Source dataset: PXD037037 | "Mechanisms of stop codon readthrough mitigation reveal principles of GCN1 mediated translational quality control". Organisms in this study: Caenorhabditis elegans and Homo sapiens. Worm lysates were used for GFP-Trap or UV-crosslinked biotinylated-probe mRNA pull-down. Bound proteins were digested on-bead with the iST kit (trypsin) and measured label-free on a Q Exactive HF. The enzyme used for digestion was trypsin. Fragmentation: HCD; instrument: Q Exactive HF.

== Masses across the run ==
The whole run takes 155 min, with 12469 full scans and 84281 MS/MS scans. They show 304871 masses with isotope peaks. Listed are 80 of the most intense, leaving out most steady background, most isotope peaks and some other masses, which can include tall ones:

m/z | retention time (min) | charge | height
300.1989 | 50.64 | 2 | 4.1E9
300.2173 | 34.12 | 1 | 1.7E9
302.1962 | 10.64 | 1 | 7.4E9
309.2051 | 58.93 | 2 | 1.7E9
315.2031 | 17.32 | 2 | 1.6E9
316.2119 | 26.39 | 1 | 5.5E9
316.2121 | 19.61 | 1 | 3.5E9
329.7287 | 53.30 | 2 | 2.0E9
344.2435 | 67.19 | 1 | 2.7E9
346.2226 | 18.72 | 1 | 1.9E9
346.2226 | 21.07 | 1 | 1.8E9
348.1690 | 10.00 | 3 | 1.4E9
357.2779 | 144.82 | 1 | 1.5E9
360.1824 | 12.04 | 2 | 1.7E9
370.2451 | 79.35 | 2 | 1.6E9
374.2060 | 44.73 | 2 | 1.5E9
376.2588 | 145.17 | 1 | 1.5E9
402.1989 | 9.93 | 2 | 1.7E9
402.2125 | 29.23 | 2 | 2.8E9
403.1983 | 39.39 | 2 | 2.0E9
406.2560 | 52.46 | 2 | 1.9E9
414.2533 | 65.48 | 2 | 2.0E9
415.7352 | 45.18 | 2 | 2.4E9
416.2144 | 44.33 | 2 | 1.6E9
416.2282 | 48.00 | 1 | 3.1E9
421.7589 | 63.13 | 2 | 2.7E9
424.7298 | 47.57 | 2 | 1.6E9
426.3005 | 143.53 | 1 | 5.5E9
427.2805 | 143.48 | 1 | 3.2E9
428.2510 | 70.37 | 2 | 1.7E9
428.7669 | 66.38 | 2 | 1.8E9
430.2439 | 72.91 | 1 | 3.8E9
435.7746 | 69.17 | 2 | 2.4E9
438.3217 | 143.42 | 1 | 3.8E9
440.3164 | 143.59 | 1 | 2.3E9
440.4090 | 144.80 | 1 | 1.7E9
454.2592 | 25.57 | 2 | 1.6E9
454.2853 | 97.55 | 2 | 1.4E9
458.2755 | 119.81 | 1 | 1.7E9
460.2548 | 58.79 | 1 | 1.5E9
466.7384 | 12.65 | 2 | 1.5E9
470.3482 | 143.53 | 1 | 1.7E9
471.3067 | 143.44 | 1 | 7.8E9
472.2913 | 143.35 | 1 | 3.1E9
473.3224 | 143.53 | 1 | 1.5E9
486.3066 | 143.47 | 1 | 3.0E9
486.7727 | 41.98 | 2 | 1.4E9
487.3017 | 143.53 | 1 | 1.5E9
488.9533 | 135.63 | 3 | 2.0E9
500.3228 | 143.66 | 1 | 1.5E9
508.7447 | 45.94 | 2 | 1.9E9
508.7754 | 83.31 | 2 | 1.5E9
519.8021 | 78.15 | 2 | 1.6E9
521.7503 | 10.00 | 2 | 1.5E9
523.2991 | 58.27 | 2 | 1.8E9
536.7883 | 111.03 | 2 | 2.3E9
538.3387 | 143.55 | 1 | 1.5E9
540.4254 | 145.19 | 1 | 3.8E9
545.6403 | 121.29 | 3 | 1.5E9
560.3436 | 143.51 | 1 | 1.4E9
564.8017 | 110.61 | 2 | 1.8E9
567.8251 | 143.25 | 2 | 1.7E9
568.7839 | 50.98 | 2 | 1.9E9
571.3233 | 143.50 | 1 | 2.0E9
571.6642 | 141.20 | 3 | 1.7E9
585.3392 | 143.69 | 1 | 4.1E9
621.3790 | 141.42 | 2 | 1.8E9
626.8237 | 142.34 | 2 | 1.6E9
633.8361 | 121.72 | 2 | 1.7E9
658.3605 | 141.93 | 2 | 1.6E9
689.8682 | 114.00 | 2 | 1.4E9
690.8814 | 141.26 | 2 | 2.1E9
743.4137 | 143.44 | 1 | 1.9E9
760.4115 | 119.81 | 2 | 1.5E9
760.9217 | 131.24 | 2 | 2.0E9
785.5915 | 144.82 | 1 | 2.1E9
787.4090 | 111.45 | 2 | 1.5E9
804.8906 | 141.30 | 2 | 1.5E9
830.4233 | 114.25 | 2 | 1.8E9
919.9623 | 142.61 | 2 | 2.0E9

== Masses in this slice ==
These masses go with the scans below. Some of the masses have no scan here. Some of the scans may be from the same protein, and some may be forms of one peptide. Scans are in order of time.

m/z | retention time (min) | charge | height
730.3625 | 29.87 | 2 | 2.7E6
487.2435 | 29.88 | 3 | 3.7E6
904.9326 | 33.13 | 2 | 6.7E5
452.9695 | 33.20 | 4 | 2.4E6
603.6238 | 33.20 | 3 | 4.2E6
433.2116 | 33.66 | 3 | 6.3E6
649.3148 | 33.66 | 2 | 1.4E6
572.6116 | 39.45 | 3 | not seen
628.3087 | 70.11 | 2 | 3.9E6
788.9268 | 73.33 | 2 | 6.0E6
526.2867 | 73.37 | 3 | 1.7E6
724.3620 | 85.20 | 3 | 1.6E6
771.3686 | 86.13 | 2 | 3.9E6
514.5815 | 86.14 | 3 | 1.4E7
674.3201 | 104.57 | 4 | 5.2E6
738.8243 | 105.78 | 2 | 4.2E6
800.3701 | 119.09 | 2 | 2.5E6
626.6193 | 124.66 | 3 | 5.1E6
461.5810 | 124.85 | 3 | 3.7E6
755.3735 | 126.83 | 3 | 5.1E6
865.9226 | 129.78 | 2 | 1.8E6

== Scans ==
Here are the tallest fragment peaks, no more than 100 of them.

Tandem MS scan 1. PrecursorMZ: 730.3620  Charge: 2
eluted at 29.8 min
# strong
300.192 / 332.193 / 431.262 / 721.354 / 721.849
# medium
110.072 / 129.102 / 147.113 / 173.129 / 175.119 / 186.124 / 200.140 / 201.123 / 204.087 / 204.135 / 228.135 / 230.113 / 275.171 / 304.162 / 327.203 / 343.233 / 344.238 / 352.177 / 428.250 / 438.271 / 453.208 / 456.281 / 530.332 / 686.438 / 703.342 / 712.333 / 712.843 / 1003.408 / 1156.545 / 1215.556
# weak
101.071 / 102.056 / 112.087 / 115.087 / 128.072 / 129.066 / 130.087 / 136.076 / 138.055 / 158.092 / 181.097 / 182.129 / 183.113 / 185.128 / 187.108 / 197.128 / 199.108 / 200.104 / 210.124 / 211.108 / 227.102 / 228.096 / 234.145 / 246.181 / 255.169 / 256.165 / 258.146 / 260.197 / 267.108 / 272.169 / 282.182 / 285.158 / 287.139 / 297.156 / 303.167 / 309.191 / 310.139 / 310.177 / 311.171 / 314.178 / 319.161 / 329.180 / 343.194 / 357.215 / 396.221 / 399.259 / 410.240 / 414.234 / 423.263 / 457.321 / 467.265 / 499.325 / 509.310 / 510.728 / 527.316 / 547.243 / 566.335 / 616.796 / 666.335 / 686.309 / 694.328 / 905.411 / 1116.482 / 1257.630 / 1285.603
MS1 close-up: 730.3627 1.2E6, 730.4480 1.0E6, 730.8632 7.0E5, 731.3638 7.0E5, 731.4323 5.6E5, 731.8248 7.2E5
Peak annotations:
ion	m/z
prec-NH3++	721.849
prec-H2O++	721.354
y7++	453.208
y2+	304.162
y1+	175.119
a2+	200.140
b2+	228.135
b3+	327.203
y10-NH3+	1215.556
b10+	1156.545
y8-NH3+	1003.408
y5+	703.342
b11+	1285.603
y9-NH3+	1116.482
a1+	101.071
b3-NH3+	310.177
y10++	616.796
immonium R-NH3	112.087
y4+	547.243
y11++	666.335
immonium E	102.056
b2-NH3+	211.108
y7+	905.411
y1-NH3+	158.092
y8++	510.728
b3-H2O+	309.191
b2-H2O+	210.124
y2-NH3+	287.139
b4-NH3+	423.263
Proposed peptides:
#1 QVVLDSDRNEER - 0.99
From: MATH domain-containing protein (pqn-87, G2HK03)

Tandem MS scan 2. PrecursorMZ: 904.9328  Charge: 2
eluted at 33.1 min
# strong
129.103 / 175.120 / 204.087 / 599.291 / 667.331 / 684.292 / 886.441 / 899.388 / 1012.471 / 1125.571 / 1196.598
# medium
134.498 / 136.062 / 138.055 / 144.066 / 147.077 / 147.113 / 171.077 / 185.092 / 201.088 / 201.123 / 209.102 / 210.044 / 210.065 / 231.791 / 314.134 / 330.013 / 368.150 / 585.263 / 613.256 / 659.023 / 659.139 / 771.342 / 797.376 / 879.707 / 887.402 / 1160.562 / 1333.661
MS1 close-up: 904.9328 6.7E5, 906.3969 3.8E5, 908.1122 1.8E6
Peak annotations:
ion	m/z
y8+	899.388
y11+	1196.598
y10+	1125.571
y9+	1012.471
y5+	599.291
y12++	667.331
b7+	684.292
y1+	175.120
a6+	585.263
b6+	613.256
b8+	797.376
y7+	771.342
y12+	1333.661
b2-H2O+	171.077
AH internal	209.102
Proposed peptides:
#1 TSESAHALIQGDGETHR - 0.99
From: MATH domain-containing protein (pqn-87, G2HK03)

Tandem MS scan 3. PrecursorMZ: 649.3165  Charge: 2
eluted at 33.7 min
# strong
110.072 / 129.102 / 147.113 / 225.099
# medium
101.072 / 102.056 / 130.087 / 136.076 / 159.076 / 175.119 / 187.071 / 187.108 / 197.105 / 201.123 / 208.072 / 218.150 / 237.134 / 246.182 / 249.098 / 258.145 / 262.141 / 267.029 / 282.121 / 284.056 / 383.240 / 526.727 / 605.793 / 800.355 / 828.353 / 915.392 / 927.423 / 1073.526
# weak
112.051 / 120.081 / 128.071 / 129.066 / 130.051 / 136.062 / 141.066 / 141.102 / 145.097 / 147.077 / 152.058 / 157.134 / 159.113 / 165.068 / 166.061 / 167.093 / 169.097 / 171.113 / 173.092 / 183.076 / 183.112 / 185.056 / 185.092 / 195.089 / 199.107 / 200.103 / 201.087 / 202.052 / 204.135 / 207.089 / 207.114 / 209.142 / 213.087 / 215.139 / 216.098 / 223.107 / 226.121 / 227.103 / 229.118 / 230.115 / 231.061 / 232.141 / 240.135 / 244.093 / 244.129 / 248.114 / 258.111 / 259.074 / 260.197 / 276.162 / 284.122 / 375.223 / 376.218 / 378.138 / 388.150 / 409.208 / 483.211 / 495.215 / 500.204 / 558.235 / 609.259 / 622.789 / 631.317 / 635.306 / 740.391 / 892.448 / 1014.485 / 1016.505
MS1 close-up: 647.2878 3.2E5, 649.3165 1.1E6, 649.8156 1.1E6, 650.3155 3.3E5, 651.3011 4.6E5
Peak annotations:
ion	m/z
b2+	225.099
y1-H2O+	129.102
immonium H	110.072
y1+	147.113
y9+	1073.526
y1-NH3+	130.087
b3+	282.121
a2+	197.105
immonium E	102.056
b9++	526.727
b8+	915.392
y2+	246.182
y3+	383.240
y10++	605.793
immonium F	120.081
b2-H2O+	207.089
y8+	1016.505
b5+	558.235
y6+	740.391
Proposed peptides:
#1 SHGFEVEEHVK - 0.99
From: Probable manganese-transporting ATPase catp-8 (catp-8, P90747)

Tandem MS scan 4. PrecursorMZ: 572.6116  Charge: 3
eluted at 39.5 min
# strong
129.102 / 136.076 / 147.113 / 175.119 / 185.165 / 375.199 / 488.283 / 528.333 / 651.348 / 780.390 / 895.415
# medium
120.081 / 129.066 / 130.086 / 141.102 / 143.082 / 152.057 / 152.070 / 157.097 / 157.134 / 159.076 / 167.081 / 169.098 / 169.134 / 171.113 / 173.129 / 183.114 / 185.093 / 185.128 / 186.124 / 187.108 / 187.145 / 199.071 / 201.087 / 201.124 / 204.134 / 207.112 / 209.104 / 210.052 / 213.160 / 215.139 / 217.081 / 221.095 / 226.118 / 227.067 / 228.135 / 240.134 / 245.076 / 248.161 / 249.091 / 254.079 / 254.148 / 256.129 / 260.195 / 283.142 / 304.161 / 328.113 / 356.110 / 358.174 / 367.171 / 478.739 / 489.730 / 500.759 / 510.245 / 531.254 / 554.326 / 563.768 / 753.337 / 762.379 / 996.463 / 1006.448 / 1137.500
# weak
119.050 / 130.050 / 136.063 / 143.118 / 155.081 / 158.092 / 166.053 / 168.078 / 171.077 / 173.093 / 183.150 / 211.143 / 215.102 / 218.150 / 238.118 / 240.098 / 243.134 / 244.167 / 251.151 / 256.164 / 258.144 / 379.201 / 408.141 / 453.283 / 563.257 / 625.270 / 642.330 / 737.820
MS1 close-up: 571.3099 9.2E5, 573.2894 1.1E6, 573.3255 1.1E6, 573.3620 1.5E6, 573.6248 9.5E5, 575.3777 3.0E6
Peak annotations:
ion	m/z
a2+	185.165
y1-H2O+	129.102
y1+	147.113
y1-NH3+	130.086
y2+	248.161
b2+	213.160
y4+	510.245
y10+	1137.500
y5+	625.270
y3+	379.201
Proposed peptides:
#1 LVTQHAANQQDMMTK - 0.90
From: MATH domain-containing protein (pqn-87, G2HK03)
Apparently also in the isolation window: M[+15.9949]TDEYIAER, 2+, precursor 572.26. Ions: y1+ 175.119, b2+ 249.091, y2+ 304.161, y3+ 375.199, y4+ 488.283, y5+ 651.348, y6+ 780.390, y7+ 895.415, y8+ 996.463

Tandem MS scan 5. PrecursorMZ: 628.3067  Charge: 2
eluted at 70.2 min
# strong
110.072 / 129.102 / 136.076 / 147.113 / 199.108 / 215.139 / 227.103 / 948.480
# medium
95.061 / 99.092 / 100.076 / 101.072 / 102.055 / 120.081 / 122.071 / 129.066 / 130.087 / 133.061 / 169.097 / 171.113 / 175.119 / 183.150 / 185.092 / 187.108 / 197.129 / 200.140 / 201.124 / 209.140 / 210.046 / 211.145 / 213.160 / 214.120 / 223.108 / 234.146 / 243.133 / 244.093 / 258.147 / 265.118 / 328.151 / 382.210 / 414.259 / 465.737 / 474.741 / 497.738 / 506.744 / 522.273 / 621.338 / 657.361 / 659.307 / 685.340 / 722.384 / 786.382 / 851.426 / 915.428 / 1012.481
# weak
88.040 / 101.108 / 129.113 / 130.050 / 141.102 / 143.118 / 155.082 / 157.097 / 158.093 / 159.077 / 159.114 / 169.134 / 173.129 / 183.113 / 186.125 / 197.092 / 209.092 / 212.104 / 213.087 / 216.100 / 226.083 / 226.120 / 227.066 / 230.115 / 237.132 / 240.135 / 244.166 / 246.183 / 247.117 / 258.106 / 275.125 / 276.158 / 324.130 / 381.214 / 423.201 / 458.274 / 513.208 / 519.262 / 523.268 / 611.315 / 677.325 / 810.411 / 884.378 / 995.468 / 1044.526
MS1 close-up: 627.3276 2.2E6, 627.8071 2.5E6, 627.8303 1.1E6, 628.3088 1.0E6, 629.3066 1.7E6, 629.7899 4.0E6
Peak annotations:
ion	m/z
immonium Y	136.076
a2+	215.139
y8-CH4SO+	948.480
y6+	786.382
y6-CH4SO+	722.384
immonium E	102.055
y8++	506.744
y1+	175.119
y7-CH4SO+	851.426
b2+	243.133
y8+	1012.481
PET internal	328.151
y7+	915.428
y8-CH4SO++	474.741
y8-H2O++	497.738
y4+	522.273
y5+	685.340
y5-CH4SO+	621.338
y4-CH4SO+	458.274
immonium R	129.113
y8-NH3+	995.468
y1-NH3+	158.093
Proposed peptides:
#1 LEPETYSLM[+15.9949]R picked at isotope +1 - 0.99
From: C-type lectin domain-containing protein (clec-79, Q20528)

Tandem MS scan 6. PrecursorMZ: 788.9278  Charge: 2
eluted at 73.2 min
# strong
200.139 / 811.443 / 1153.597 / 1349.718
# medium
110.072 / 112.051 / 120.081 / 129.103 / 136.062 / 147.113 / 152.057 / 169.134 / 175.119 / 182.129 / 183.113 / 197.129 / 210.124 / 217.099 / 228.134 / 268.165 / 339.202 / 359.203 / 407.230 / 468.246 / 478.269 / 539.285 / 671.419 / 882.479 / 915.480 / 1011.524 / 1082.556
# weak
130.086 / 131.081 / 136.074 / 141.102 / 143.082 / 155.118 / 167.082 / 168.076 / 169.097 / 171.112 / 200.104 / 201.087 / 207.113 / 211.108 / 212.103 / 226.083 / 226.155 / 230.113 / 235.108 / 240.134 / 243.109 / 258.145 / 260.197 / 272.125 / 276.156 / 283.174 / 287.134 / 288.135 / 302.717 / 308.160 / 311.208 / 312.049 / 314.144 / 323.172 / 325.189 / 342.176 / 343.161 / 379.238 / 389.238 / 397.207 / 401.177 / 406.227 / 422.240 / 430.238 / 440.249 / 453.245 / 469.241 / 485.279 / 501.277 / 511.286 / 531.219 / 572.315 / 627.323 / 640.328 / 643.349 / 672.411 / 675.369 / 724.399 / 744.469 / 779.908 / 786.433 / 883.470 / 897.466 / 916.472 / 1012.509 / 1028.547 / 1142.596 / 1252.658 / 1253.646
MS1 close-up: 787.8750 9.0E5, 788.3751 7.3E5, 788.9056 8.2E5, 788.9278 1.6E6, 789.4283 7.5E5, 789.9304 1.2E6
Peak annotations:
ion	m/z
y9+	811.443
y15+	1349.718
a2+	200.139
y13+	1153.597
VP-CO internal	169.134
y10+	882.479
PVA internal	268.165
y12+	1082.556
VP internal	197.129
y11+	1011.524
b2+	228.134
PVAA internal	339.202
PVAAEA internal	539.285
PVAAE internal	468.246
b2-H2O+	210.124
y1+	175.119
y3+	359.203
b4-NH3+	407.230
b5-NH3+	478.269
AAE internal	272.125
b3-NH3+	308.160
y15++	675.369
y4+	430.238
y6+	572.315
PAAAAA internal	453.245
AE internal	201.087
prec-H2O++	779.908
y14+	1252.658
y7+	643.349
AP internal	169.097
AAEA internal	343.161
y5+	501.277
b10-H2O+	916.472
AA internal	143.082
b2-NH3+	211.108
APA internal	240.134
VA internal	171.112
b3+	325.189
AP-CO internal	141.102
y3-NH3+	342.176
y9++	406.227
Proposed peptides:
#1 QVPVAAEAPAAAAAPSR - 0.99
From: MATH domain-containing protein (pqn-87, G2HK03)

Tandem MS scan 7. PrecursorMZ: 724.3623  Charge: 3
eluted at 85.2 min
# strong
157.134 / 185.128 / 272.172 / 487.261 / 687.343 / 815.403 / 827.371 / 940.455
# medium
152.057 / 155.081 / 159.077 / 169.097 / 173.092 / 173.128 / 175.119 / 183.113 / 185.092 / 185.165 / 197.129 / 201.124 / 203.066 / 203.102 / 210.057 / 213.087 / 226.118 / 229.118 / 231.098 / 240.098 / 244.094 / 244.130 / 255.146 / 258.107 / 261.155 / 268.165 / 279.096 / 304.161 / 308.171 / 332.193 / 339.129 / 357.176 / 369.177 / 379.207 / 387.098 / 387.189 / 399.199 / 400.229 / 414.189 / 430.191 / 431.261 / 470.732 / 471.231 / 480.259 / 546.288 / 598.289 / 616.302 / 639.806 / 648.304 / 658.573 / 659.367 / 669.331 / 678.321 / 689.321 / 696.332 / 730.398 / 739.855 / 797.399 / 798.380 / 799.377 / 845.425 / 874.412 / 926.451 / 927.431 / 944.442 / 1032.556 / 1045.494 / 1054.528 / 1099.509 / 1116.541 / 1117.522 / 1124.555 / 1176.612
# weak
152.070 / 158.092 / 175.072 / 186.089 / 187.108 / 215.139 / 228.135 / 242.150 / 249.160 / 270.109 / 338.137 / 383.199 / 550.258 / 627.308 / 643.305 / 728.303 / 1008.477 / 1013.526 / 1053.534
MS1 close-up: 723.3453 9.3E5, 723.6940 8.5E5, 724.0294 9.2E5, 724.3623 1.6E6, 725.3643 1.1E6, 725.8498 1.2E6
Peak annotations:
ion	m/z
b8+	827.371
y2+	272.172
b9+	940.455
LA internal	185.128
y6+	687.343
y7+	815.403
y4+	487.261
LA-CO internal	157.134
y5+	616.302
y9+	1045.494
y1+	175.119
y8+	944.442
b7+	696.332
y10+	1116.541
y2-NH3+	255.146
b4+	379.207
TE-H2O internal	213.087
b3+	308.171
a8+	799.377
b10+ iso1	1054.528
b7-H2O+	678.321
AT internal	173.092
TE internal	231.098
QP internal	226.118
y3+	400.229
b9++ iso1	471.231
AT-H2O internal	155.081
y10-NH3+	1099.509
y7-H2O+	797.399
b9++	470.732
TE-CO internal	203.102
EQ-H2O internal	240.098
EQ internal	258.107
b5+	480.259
y4++	244.130
y7-NH3+	798.380
b8++	414.189
y5-H2O+	598.289
ATEQ internal	430.191
y7-H2O++	399.199
y8-NH3+	927.431
y6-H2O+	669.331
y10-NH3++	550.258
y1-NH3+	158.092
b10+	1053.534
y3-NH3+	383.199
Proposed peptides:
#1 VAHATSEMILATEQAESQPR picked at isotope +2 - 0.99
From: FERM domain-containing protein (tln-1, G5EGK1)

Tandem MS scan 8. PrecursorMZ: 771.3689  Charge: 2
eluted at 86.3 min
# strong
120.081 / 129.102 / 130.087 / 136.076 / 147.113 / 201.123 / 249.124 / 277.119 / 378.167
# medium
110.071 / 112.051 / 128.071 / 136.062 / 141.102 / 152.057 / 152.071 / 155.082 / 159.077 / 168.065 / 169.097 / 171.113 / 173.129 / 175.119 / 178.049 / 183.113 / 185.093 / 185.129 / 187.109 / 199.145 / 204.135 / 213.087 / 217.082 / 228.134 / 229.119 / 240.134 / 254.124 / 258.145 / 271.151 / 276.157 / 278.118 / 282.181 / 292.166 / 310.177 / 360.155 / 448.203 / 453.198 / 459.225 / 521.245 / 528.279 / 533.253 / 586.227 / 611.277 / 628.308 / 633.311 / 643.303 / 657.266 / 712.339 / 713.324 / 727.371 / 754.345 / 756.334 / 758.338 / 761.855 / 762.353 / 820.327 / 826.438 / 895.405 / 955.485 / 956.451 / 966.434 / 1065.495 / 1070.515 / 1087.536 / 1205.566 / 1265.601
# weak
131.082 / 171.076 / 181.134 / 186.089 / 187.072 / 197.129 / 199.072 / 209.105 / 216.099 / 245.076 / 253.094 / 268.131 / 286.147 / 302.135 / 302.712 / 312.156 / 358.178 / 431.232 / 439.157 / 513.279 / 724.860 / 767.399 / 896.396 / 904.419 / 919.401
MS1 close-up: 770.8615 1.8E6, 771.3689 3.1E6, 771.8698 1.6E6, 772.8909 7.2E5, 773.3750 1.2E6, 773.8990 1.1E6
Peak annotations:
ion	m/z
y1+	147.113
y1-H2O+	129.102
b2+	277.119
immonium F	120.081
immonium Y	136.076
b3+	378.167
a2+	249.124
y1-NH3+	130.087
y8+	966.434
b3-H2O+	360.155
immonium H	110.071
y2+	310.177
y9+	1065.495
y7+	895.405
b4-H2O+	459.225
y11+	1265.601
prec-H2O++	762.353
y6+	758.338
y7++	448.203
y9++	533.253
y4+	528.279
y11++	633.311
y5+	643.303
y2-H2O+	292.166
AHDD internal	439.157
Proposed peptides:
#1 FETVVAHDDFAYK - 0.99
From: Ground-like domain-containing protein (grd-10, O44471)

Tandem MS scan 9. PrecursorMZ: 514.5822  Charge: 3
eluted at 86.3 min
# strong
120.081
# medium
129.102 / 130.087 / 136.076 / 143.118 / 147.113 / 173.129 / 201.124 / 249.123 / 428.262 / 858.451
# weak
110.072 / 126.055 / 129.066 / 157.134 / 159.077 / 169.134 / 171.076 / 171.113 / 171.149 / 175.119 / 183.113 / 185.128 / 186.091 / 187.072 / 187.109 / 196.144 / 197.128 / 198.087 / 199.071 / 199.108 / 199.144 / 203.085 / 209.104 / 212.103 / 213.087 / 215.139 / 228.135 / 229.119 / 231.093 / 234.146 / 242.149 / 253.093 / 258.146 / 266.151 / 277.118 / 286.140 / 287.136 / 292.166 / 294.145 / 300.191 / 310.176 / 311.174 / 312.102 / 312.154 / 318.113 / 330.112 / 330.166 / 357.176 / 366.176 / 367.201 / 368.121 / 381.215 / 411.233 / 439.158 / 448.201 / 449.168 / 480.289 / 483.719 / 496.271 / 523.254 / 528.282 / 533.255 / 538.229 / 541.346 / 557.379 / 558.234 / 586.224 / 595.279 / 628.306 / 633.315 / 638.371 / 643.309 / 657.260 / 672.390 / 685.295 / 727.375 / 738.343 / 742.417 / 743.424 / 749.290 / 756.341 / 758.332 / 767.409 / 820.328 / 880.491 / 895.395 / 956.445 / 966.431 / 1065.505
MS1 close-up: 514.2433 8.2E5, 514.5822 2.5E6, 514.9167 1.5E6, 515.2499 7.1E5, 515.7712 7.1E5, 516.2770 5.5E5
Same neutral mass as scan 8, at another charge and at about the same time. The peaks in common include that scan's y5+, y6+, y7+, y7++, y8+, y9+, y9++ and y11++.
Peak annotations:
ion	m/z
immonium F	120.081
a2+	249.123
TV-CO internal	173.129
immonium Y	136.076
y1+	147.113
TV internal	201.124
VA-CO internal	143.118
y1-H2O+	129.102
y1-NH3+	130.087
immonium H	110.072
y7++	448.201
y2+	310.176
VA internal	171.113
y8+	966.431
b2+	277.118
y8++	483.719
y7+	895.395
y6+	758.332
y9+	1065.505
ETV-H2O internal	312.154
y9++	533.255
y4+	528.282
AH internal	209.104
VV-CO internal	171.149
TVV internal	300.191
y5+	643.309
ETV internal	330.166
HD internal	253.093
HDD internal	368.121
TV-H2O internal	183.113
y11++	633.315
AHDD internal	439.158
VV internal	199.144
DDFA internal	449.168
y2-H2O+	292.166
y3+	381.215
Proposed peptides:
#1 FETVVAHDDFAYK - 0.99
From: Ground-like domain-containing protein (grd-10, O44471)

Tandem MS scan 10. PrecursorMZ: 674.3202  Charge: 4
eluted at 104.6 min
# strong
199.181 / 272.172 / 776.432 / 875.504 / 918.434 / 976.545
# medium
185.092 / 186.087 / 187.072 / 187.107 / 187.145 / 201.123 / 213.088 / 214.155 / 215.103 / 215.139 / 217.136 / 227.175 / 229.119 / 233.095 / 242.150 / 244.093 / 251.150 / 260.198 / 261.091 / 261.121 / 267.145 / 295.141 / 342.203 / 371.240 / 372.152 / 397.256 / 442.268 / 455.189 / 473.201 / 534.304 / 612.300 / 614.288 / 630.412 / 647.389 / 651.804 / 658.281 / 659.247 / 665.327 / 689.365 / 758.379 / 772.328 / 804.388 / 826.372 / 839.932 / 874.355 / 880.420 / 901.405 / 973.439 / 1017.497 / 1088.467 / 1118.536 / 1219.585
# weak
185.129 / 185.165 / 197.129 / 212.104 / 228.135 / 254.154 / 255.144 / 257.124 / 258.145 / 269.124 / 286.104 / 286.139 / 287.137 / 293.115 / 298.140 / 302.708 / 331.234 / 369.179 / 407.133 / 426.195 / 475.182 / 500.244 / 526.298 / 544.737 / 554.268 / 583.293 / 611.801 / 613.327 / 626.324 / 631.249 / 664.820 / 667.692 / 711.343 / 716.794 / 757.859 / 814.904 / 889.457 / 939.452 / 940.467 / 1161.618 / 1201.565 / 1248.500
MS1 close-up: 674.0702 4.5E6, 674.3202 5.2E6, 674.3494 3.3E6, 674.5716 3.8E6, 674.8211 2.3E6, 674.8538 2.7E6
Peak annotations:
ion	m/z
a2+	199.181
y7+	918.434
y2+	260.198
b2+	227.175
y8+	1017.497
y3+	397.256
y5+	689.365
y6+	804.388
y7-NH3+	901.405
y9+	1118.536
b3+	342.203
y10+	1219.585
y4+	526.298
PDFD internal	475.182
y8-H2O++	500.244
Proposed peptides:
#1 IIDVERNPDFDC[+57.0215]TTVNDYEHIK picked at isotope +1 - 0.98
From: Slit-like 3 protein (CELE_Y53H1B.2, G5EDV7)

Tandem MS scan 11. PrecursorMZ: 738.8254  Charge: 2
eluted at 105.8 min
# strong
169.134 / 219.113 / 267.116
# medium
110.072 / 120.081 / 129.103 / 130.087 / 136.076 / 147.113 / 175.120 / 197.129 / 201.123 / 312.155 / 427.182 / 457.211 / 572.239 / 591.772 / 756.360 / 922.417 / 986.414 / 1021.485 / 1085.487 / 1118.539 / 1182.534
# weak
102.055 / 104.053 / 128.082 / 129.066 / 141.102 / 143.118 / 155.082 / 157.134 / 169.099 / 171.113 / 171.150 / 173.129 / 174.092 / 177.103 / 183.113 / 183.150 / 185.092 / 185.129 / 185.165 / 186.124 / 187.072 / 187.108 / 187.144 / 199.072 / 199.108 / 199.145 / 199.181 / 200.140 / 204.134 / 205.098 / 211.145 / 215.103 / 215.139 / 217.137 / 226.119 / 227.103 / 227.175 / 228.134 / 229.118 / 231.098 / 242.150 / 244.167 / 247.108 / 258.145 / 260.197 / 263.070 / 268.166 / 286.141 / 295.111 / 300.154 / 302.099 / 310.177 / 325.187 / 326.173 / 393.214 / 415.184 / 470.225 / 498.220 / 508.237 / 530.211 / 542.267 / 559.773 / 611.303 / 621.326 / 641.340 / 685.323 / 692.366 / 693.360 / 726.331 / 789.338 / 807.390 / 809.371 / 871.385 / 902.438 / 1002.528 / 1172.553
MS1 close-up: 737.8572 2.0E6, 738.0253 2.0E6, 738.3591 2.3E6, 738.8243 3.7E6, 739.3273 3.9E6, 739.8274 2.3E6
Peak annotations:
ion	m/z
a2+	267.116
immonium Y	136.076
y8+	986.414
y8-CH4SO+	922.417
y10-CH4SO+	1118.539
y1+	147.113
PVD internal	312.155
y1-H2O+	129.103
y10++	591.772
y9+	1085.487
y10+	1182.534
y3+	457.211
y4+	572.239
PVDD internal	427.182
y9-CH4SO+	1021.485
y6+	756.360
y1-NH3+	130.087
y4-CH4SO+	508.237
y2+	310.177
b2+	295.111
y10-CH4SO++	559.773
y7+	871.385
PVDDA internal	498.220
y5+	685.323
y3-CH4SO+	393.214
y6-CH4SO+	692.366
DDA internal	302.099
y7-CH4SO+	807.390
immonium M	104.053
y5-CH4SO+	621.326
DAL internal	300.154
PVDDAL internal	611.303
DDAL internal	415.184
Proposed peptides:
#1 YMPVDDALDM[+15.9949]YK - 0.99
From: Uncharacterized protein (C18B2.3, Q18074)

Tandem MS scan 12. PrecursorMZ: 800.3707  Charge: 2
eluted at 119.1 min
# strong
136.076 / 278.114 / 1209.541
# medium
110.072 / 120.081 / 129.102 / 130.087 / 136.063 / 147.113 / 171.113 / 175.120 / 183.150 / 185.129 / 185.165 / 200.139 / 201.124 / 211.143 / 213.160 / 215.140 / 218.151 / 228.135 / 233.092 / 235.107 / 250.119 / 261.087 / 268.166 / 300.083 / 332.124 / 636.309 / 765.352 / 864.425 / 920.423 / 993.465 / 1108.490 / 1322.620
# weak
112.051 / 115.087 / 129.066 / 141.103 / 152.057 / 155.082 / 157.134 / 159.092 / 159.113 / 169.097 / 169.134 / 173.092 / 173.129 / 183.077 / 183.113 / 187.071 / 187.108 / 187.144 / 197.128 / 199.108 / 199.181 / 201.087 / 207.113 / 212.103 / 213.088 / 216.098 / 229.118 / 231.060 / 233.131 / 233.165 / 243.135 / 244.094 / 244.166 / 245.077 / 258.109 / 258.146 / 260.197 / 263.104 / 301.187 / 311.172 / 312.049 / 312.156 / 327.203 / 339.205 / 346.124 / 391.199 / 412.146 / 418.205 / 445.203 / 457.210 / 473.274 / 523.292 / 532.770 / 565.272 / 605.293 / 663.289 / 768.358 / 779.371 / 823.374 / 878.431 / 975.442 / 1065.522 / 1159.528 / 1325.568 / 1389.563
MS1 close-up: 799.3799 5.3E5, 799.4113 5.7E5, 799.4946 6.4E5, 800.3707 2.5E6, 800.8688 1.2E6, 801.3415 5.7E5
Peak annotations:
ion	m/z
b2+	278.114
immonium Y	136.076
y10+	1209.541
immonium F	120.081
y9+	1108.490
y6+	765.352
y8+	993.465
y1+	175.120
y11+	1322.620
y7+	864.425
y5+	636.309
b2-NH3+	261.087
a2+	250.119
y4+	565.272
b3+	391.199
y3+	418.205
y8-H2O+	975.442
TDE internal	346.124
Proposed peptides:
#1 YNLTDEVEAFNER - 0.99
From: SXP/RAL-2 family protein Ani s 5-like cation-binding domain-containing protein (srlf-32, Q23615)

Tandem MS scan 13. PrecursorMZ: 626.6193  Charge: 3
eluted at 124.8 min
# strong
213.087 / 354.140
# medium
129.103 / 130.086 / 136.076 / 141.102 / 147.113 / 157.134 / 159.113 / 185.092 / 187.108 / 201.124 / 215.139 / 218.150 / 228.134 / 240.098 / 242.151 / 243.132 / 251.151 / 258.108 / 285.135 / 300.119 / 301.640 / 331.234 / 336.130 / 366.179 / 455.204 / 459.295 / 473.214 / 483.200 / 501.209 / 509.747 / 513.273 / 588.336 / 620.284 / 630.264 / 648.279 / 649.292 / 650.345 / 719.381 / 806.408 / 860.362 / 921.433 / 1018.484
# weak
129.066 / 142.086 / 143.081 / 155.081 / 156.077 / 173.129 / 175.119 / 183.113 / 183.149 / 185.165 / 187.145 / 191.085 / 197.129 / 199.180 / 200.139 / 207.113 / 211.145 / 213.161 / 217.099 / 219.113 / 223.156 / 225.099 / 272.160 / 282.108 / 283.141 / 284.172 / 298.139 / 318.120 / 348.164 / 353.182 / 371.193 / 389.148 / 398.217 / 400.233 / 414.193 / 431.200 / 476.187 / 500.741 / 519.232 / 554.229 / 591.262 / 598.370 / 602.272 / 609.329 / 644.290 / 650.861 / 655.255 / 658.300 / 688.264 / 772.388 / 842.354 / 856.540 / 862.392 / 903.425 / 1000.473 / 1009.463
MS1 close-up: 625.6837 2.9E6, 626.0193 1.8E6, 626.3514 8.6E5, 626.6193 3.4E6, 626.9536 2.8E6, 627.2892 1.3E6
Peak annotations:
ion	m/z
PD internal	213.087
b3+	354.140
b4+	501.209
b5+	648.279
b3-H2O+	336.130
y1+	147.113
y7+	806.408
b4-H2O+	483.200
y8+	921.433
y5+	588.336
y1-H2O+	129.103
y1-NH3+	130.086
b5-H2O+	630.264
b7+	860.362
PD-CO internal	185.092
y9++	509.747
y9+	1018.484
y2+	218.150
y6+	719.381
y3+	331.234
a5+	620.284
QL internal	242.151
y4+	459.295
PDS internal	300.119
HF internal	285.135
EQ internal	258.108
a4+	473.214
y2-NH3+	201.124
EQ-H2O internal	240.098
MEQ internal	389.148
y8-H2O+	903.425
EQL-H2O internal	353.182
EQL internal	371.193
y9-H2O++	500.741
PDS-H2O internal	282.108
y2-H2O+	200.139
PDSMEQ internal	688.264
y9-H2O+	1000.473
SH internal	225.099
b7-H2O+	842.354
SHFF internal	519.232
Proposed peptides:
#1 ESHFFPDPDSMEQLAK - 0.99
From: C-type lectin domain-containing protein (clec-79, Q20528)

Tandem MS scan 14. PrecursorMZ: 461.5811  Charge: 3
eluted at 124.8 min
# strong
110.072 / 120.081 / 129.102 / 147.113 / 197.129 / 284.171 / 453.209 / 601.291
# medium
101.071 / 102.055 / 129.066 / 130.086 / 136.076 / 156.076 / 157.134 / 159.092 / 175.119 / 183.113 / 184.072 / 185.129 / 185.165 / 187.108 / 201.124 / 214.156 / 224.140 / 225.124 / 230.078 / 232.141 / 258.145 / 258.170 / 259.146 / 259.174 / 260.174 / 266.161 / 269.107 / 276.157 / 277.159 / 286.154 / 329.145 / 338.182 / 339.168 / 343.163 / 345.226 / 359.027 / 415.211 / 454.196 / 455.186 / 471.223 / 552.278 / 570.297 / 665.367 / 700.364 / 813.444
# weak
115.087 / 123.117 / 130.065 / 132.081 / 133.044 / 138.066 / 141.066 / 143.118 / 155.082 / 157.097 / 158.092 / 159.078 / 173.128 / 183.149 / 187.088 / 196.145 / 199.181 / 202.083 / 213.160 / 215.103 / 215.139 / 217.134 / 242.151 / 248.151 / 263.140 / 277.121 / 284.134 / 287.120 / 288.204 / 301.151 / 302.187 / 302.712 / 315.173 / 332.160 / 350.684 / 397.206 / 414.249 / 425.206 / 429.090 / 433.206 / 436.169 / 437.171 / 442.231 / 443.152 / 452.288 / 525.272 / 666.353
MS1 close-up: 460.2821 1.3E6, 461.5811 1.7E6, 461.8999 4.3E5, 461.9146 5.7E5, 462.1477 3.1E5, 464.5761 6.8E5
Peak annotations:
ion	m/z
y2+	284.171
y1-H2O+	129.102
immonium H	110.072
b4-H2O+	453.209
y1+	147.113
y4+	601.291
y2-H2O+	266.161
y3+	415.211
immonium W	159.092
y5+	700.364
WMH internal	455.186
b4-NH3+	454.196
b5-H2O+	552.278
y1-NH3+	130.086
NDV internal	329.145
y6+	813.444
a1+	101.071
b3-NH3+	339.168
a2+	214.156
b4+	471.223
b3-H2O+	338.182
LND internal	343.163
b2-NH3+	225.124
b6-H2O+	665.367
b5+	570.297
b2-H2O+	224.140
b2+	242.151
y4++	301.151
b6-NH3+	666.353
LNDV internal	442.231
y5++	350.684
Proposed peptides:
#1 QLNDVLVWMHK - 0.99
From: legumain (lgmn-1, G5EBF4)

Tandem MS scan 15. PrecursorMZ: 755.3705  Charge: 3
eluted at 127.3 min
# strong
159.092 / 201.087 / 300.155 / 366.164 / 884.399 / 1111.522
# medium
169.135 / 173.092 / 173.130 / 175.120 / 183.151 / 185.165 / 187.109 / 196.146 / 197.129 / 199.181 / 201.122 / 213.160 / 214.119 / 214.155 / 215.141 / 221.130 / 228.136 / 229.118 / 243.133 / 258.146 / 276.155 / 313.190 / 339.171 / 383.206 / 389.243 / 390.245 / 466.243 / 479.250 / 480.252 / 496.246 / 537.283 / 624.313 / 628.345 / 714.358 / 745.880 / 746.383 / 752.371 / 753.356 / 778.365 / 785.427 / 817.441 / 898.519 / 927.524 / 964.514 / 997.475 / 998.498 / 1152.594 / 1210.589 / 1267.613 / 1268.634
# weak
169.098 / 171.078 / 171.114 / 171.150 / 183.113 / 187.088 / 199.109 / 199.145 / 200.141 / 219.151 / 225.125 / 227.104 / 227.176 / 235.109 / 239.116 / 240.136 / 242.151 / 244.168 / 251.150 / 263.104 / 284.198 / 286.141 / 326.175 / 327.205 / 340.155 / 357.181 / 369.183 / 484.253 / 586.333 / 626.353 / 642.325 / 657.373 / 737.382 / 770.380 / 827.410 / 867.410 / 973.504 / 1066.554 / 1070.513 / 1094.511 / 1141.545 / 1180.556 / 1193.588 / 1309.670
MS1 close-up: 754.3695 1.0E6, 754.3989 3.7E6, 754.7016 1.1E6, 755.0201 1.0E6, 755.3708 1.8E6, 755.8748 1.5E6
Peak annotations: none
Proposed peptides: no peptide assigned

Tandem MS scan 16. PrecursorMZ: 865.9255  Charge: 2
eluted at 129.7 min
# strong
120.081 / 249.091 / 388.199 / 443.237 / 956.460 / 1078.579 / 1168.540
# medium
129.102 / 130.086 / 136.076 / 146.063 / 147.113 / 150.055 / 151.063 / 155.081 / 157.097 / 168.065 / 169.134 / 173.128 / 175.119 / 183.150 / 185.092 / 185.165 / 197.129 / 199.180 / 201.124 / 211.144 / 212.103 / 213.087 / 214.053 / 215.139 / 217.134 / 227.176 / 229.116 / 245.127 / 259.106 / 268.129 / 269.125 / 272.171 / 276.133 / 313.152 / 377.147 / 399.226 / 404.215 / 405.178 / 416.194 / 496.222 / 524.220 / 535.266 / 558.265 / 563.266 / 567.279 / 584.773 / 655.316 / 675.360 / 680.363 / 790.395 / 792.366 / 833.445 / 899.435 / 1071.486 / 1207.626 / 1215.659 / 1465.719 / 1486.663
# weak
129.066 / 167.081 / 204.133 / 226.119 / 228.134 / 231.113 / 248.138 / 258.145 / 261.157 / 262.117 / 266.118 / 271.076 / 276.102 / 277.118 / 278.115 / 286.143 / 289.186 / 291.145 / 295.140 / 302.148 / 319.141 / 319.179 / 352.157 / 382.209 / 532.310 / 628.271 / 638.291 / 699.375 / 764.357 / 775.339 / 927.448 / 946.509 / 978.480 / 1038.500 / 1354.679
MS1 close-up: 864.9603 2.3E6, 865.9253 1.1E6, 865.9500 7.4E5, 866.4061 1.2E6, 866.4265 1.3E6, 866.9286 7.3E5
Peak annotations:
ion	m/z
immonium F	120.081
y10+	1078.579
b2+	249.091
b3+	377.147
y1-H2O+	129.102
y5+	567.279
y2-NH3+	201.124
immonium Y	136.076
y1+	147.113
y1-NH3+	130.086
b2-CH4SO+	185.092
y11+	1207.626
y4+	404.215
PSTL internal	399.226
b3-CH4SO+	313.152
y6+	680.363
QFE internal	405.178
a4+	496.222
b4+	524.220
y13-NH3+	1465.719
y3+	289.186
y12+	1354.679
Proposed peptides:
#1 TM[+15.9949]QFEPSTLIYDAAK - 0.90
From: FERM domain-containing protein (tln-1, G5EGK1)

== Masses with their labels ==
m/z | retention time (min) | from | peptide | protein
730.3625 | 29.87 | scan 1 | QVVLDSDRNEER | pqn-87
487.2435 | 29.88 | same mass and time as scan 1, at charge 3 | QVVLDSDRNEER | pqn-87
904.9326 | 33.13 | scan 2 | TSESAHALIQGDGETHR | pqn-87
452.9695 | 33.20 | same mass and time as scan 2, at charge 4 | TSESAHALIQGDGETHR | pqn-87
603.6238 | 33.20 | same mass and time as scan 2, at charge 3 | TSESAHALIQGDGETHR | pqn-87
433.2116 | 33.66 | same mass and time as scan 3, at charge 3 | SHGFEVEEHVK | catp-8
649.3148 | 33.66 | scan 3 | SHGFEVEEHVK | catp-8
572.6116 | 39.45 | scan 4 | LVTQHAANQQDMMTK | pqn-87
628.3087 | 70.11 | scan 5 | LEPETYSLM[+15.9949]R picked at isotope +1 | clec-79
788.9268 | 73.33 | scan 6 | QVPVAAEAPAAAAAPSR | pqn-87
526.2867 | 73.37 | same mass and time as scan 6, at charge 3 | QVPVAAEAPAAAAAPSR | pqn-87
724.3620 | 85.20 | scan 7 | VAHATSEMILATEQAESQPR picked at isotope +2 | tln-1
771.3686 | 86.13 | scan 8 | FETVVAHDDFAYK | grd-10
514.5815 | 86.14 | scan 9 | FETVVAHDDFAYK | grd-10
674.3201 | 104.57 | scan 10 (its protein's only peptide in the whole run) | IIDVERNPDFDC[+57.0215]TTVNDYEHIK picked at isotope +1 | Slit-like 3 protein (G5EDV7) (rests on one peptide)
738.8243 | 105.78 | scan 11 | YMPVDDALDM[+15.9949]YK | C18B2.3
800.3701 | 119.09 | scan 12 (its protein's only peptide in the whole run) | YNLTDEVEAFNER | srlf-32 (rests on one peptide)
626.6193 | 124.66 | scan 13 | ESHFFPDPDSMEQLAK | clec-79
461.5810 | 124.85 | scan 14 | QLNDVLVWMHK | lgmn-1
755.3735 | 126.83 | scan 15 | not assigned | -
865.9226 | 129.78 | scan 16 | TM[+15.9949]QFEPSTLIYDAAK | tln-1

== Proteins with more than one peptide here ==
- Scans 1, 2, 4 and 6: 4 peptides of MATH domain-containing protein (pqn-87, G2HK03). These scans cover residues 821-832, 841-857, 907-921 and 1227-1243 of its 1485 residues.
- Scans 5 and 13: 2 peptides of C-type lectin domain-containing protein (clec-79, Q20528). These scans cover residues 287-312 of its 575 residues.
- Scans 7 and 16: 2 peptides of FERM domain-containing protein (tln-1, G5EGK1). These scans cover residues 18-32 and 893-912 of its 2553 residues.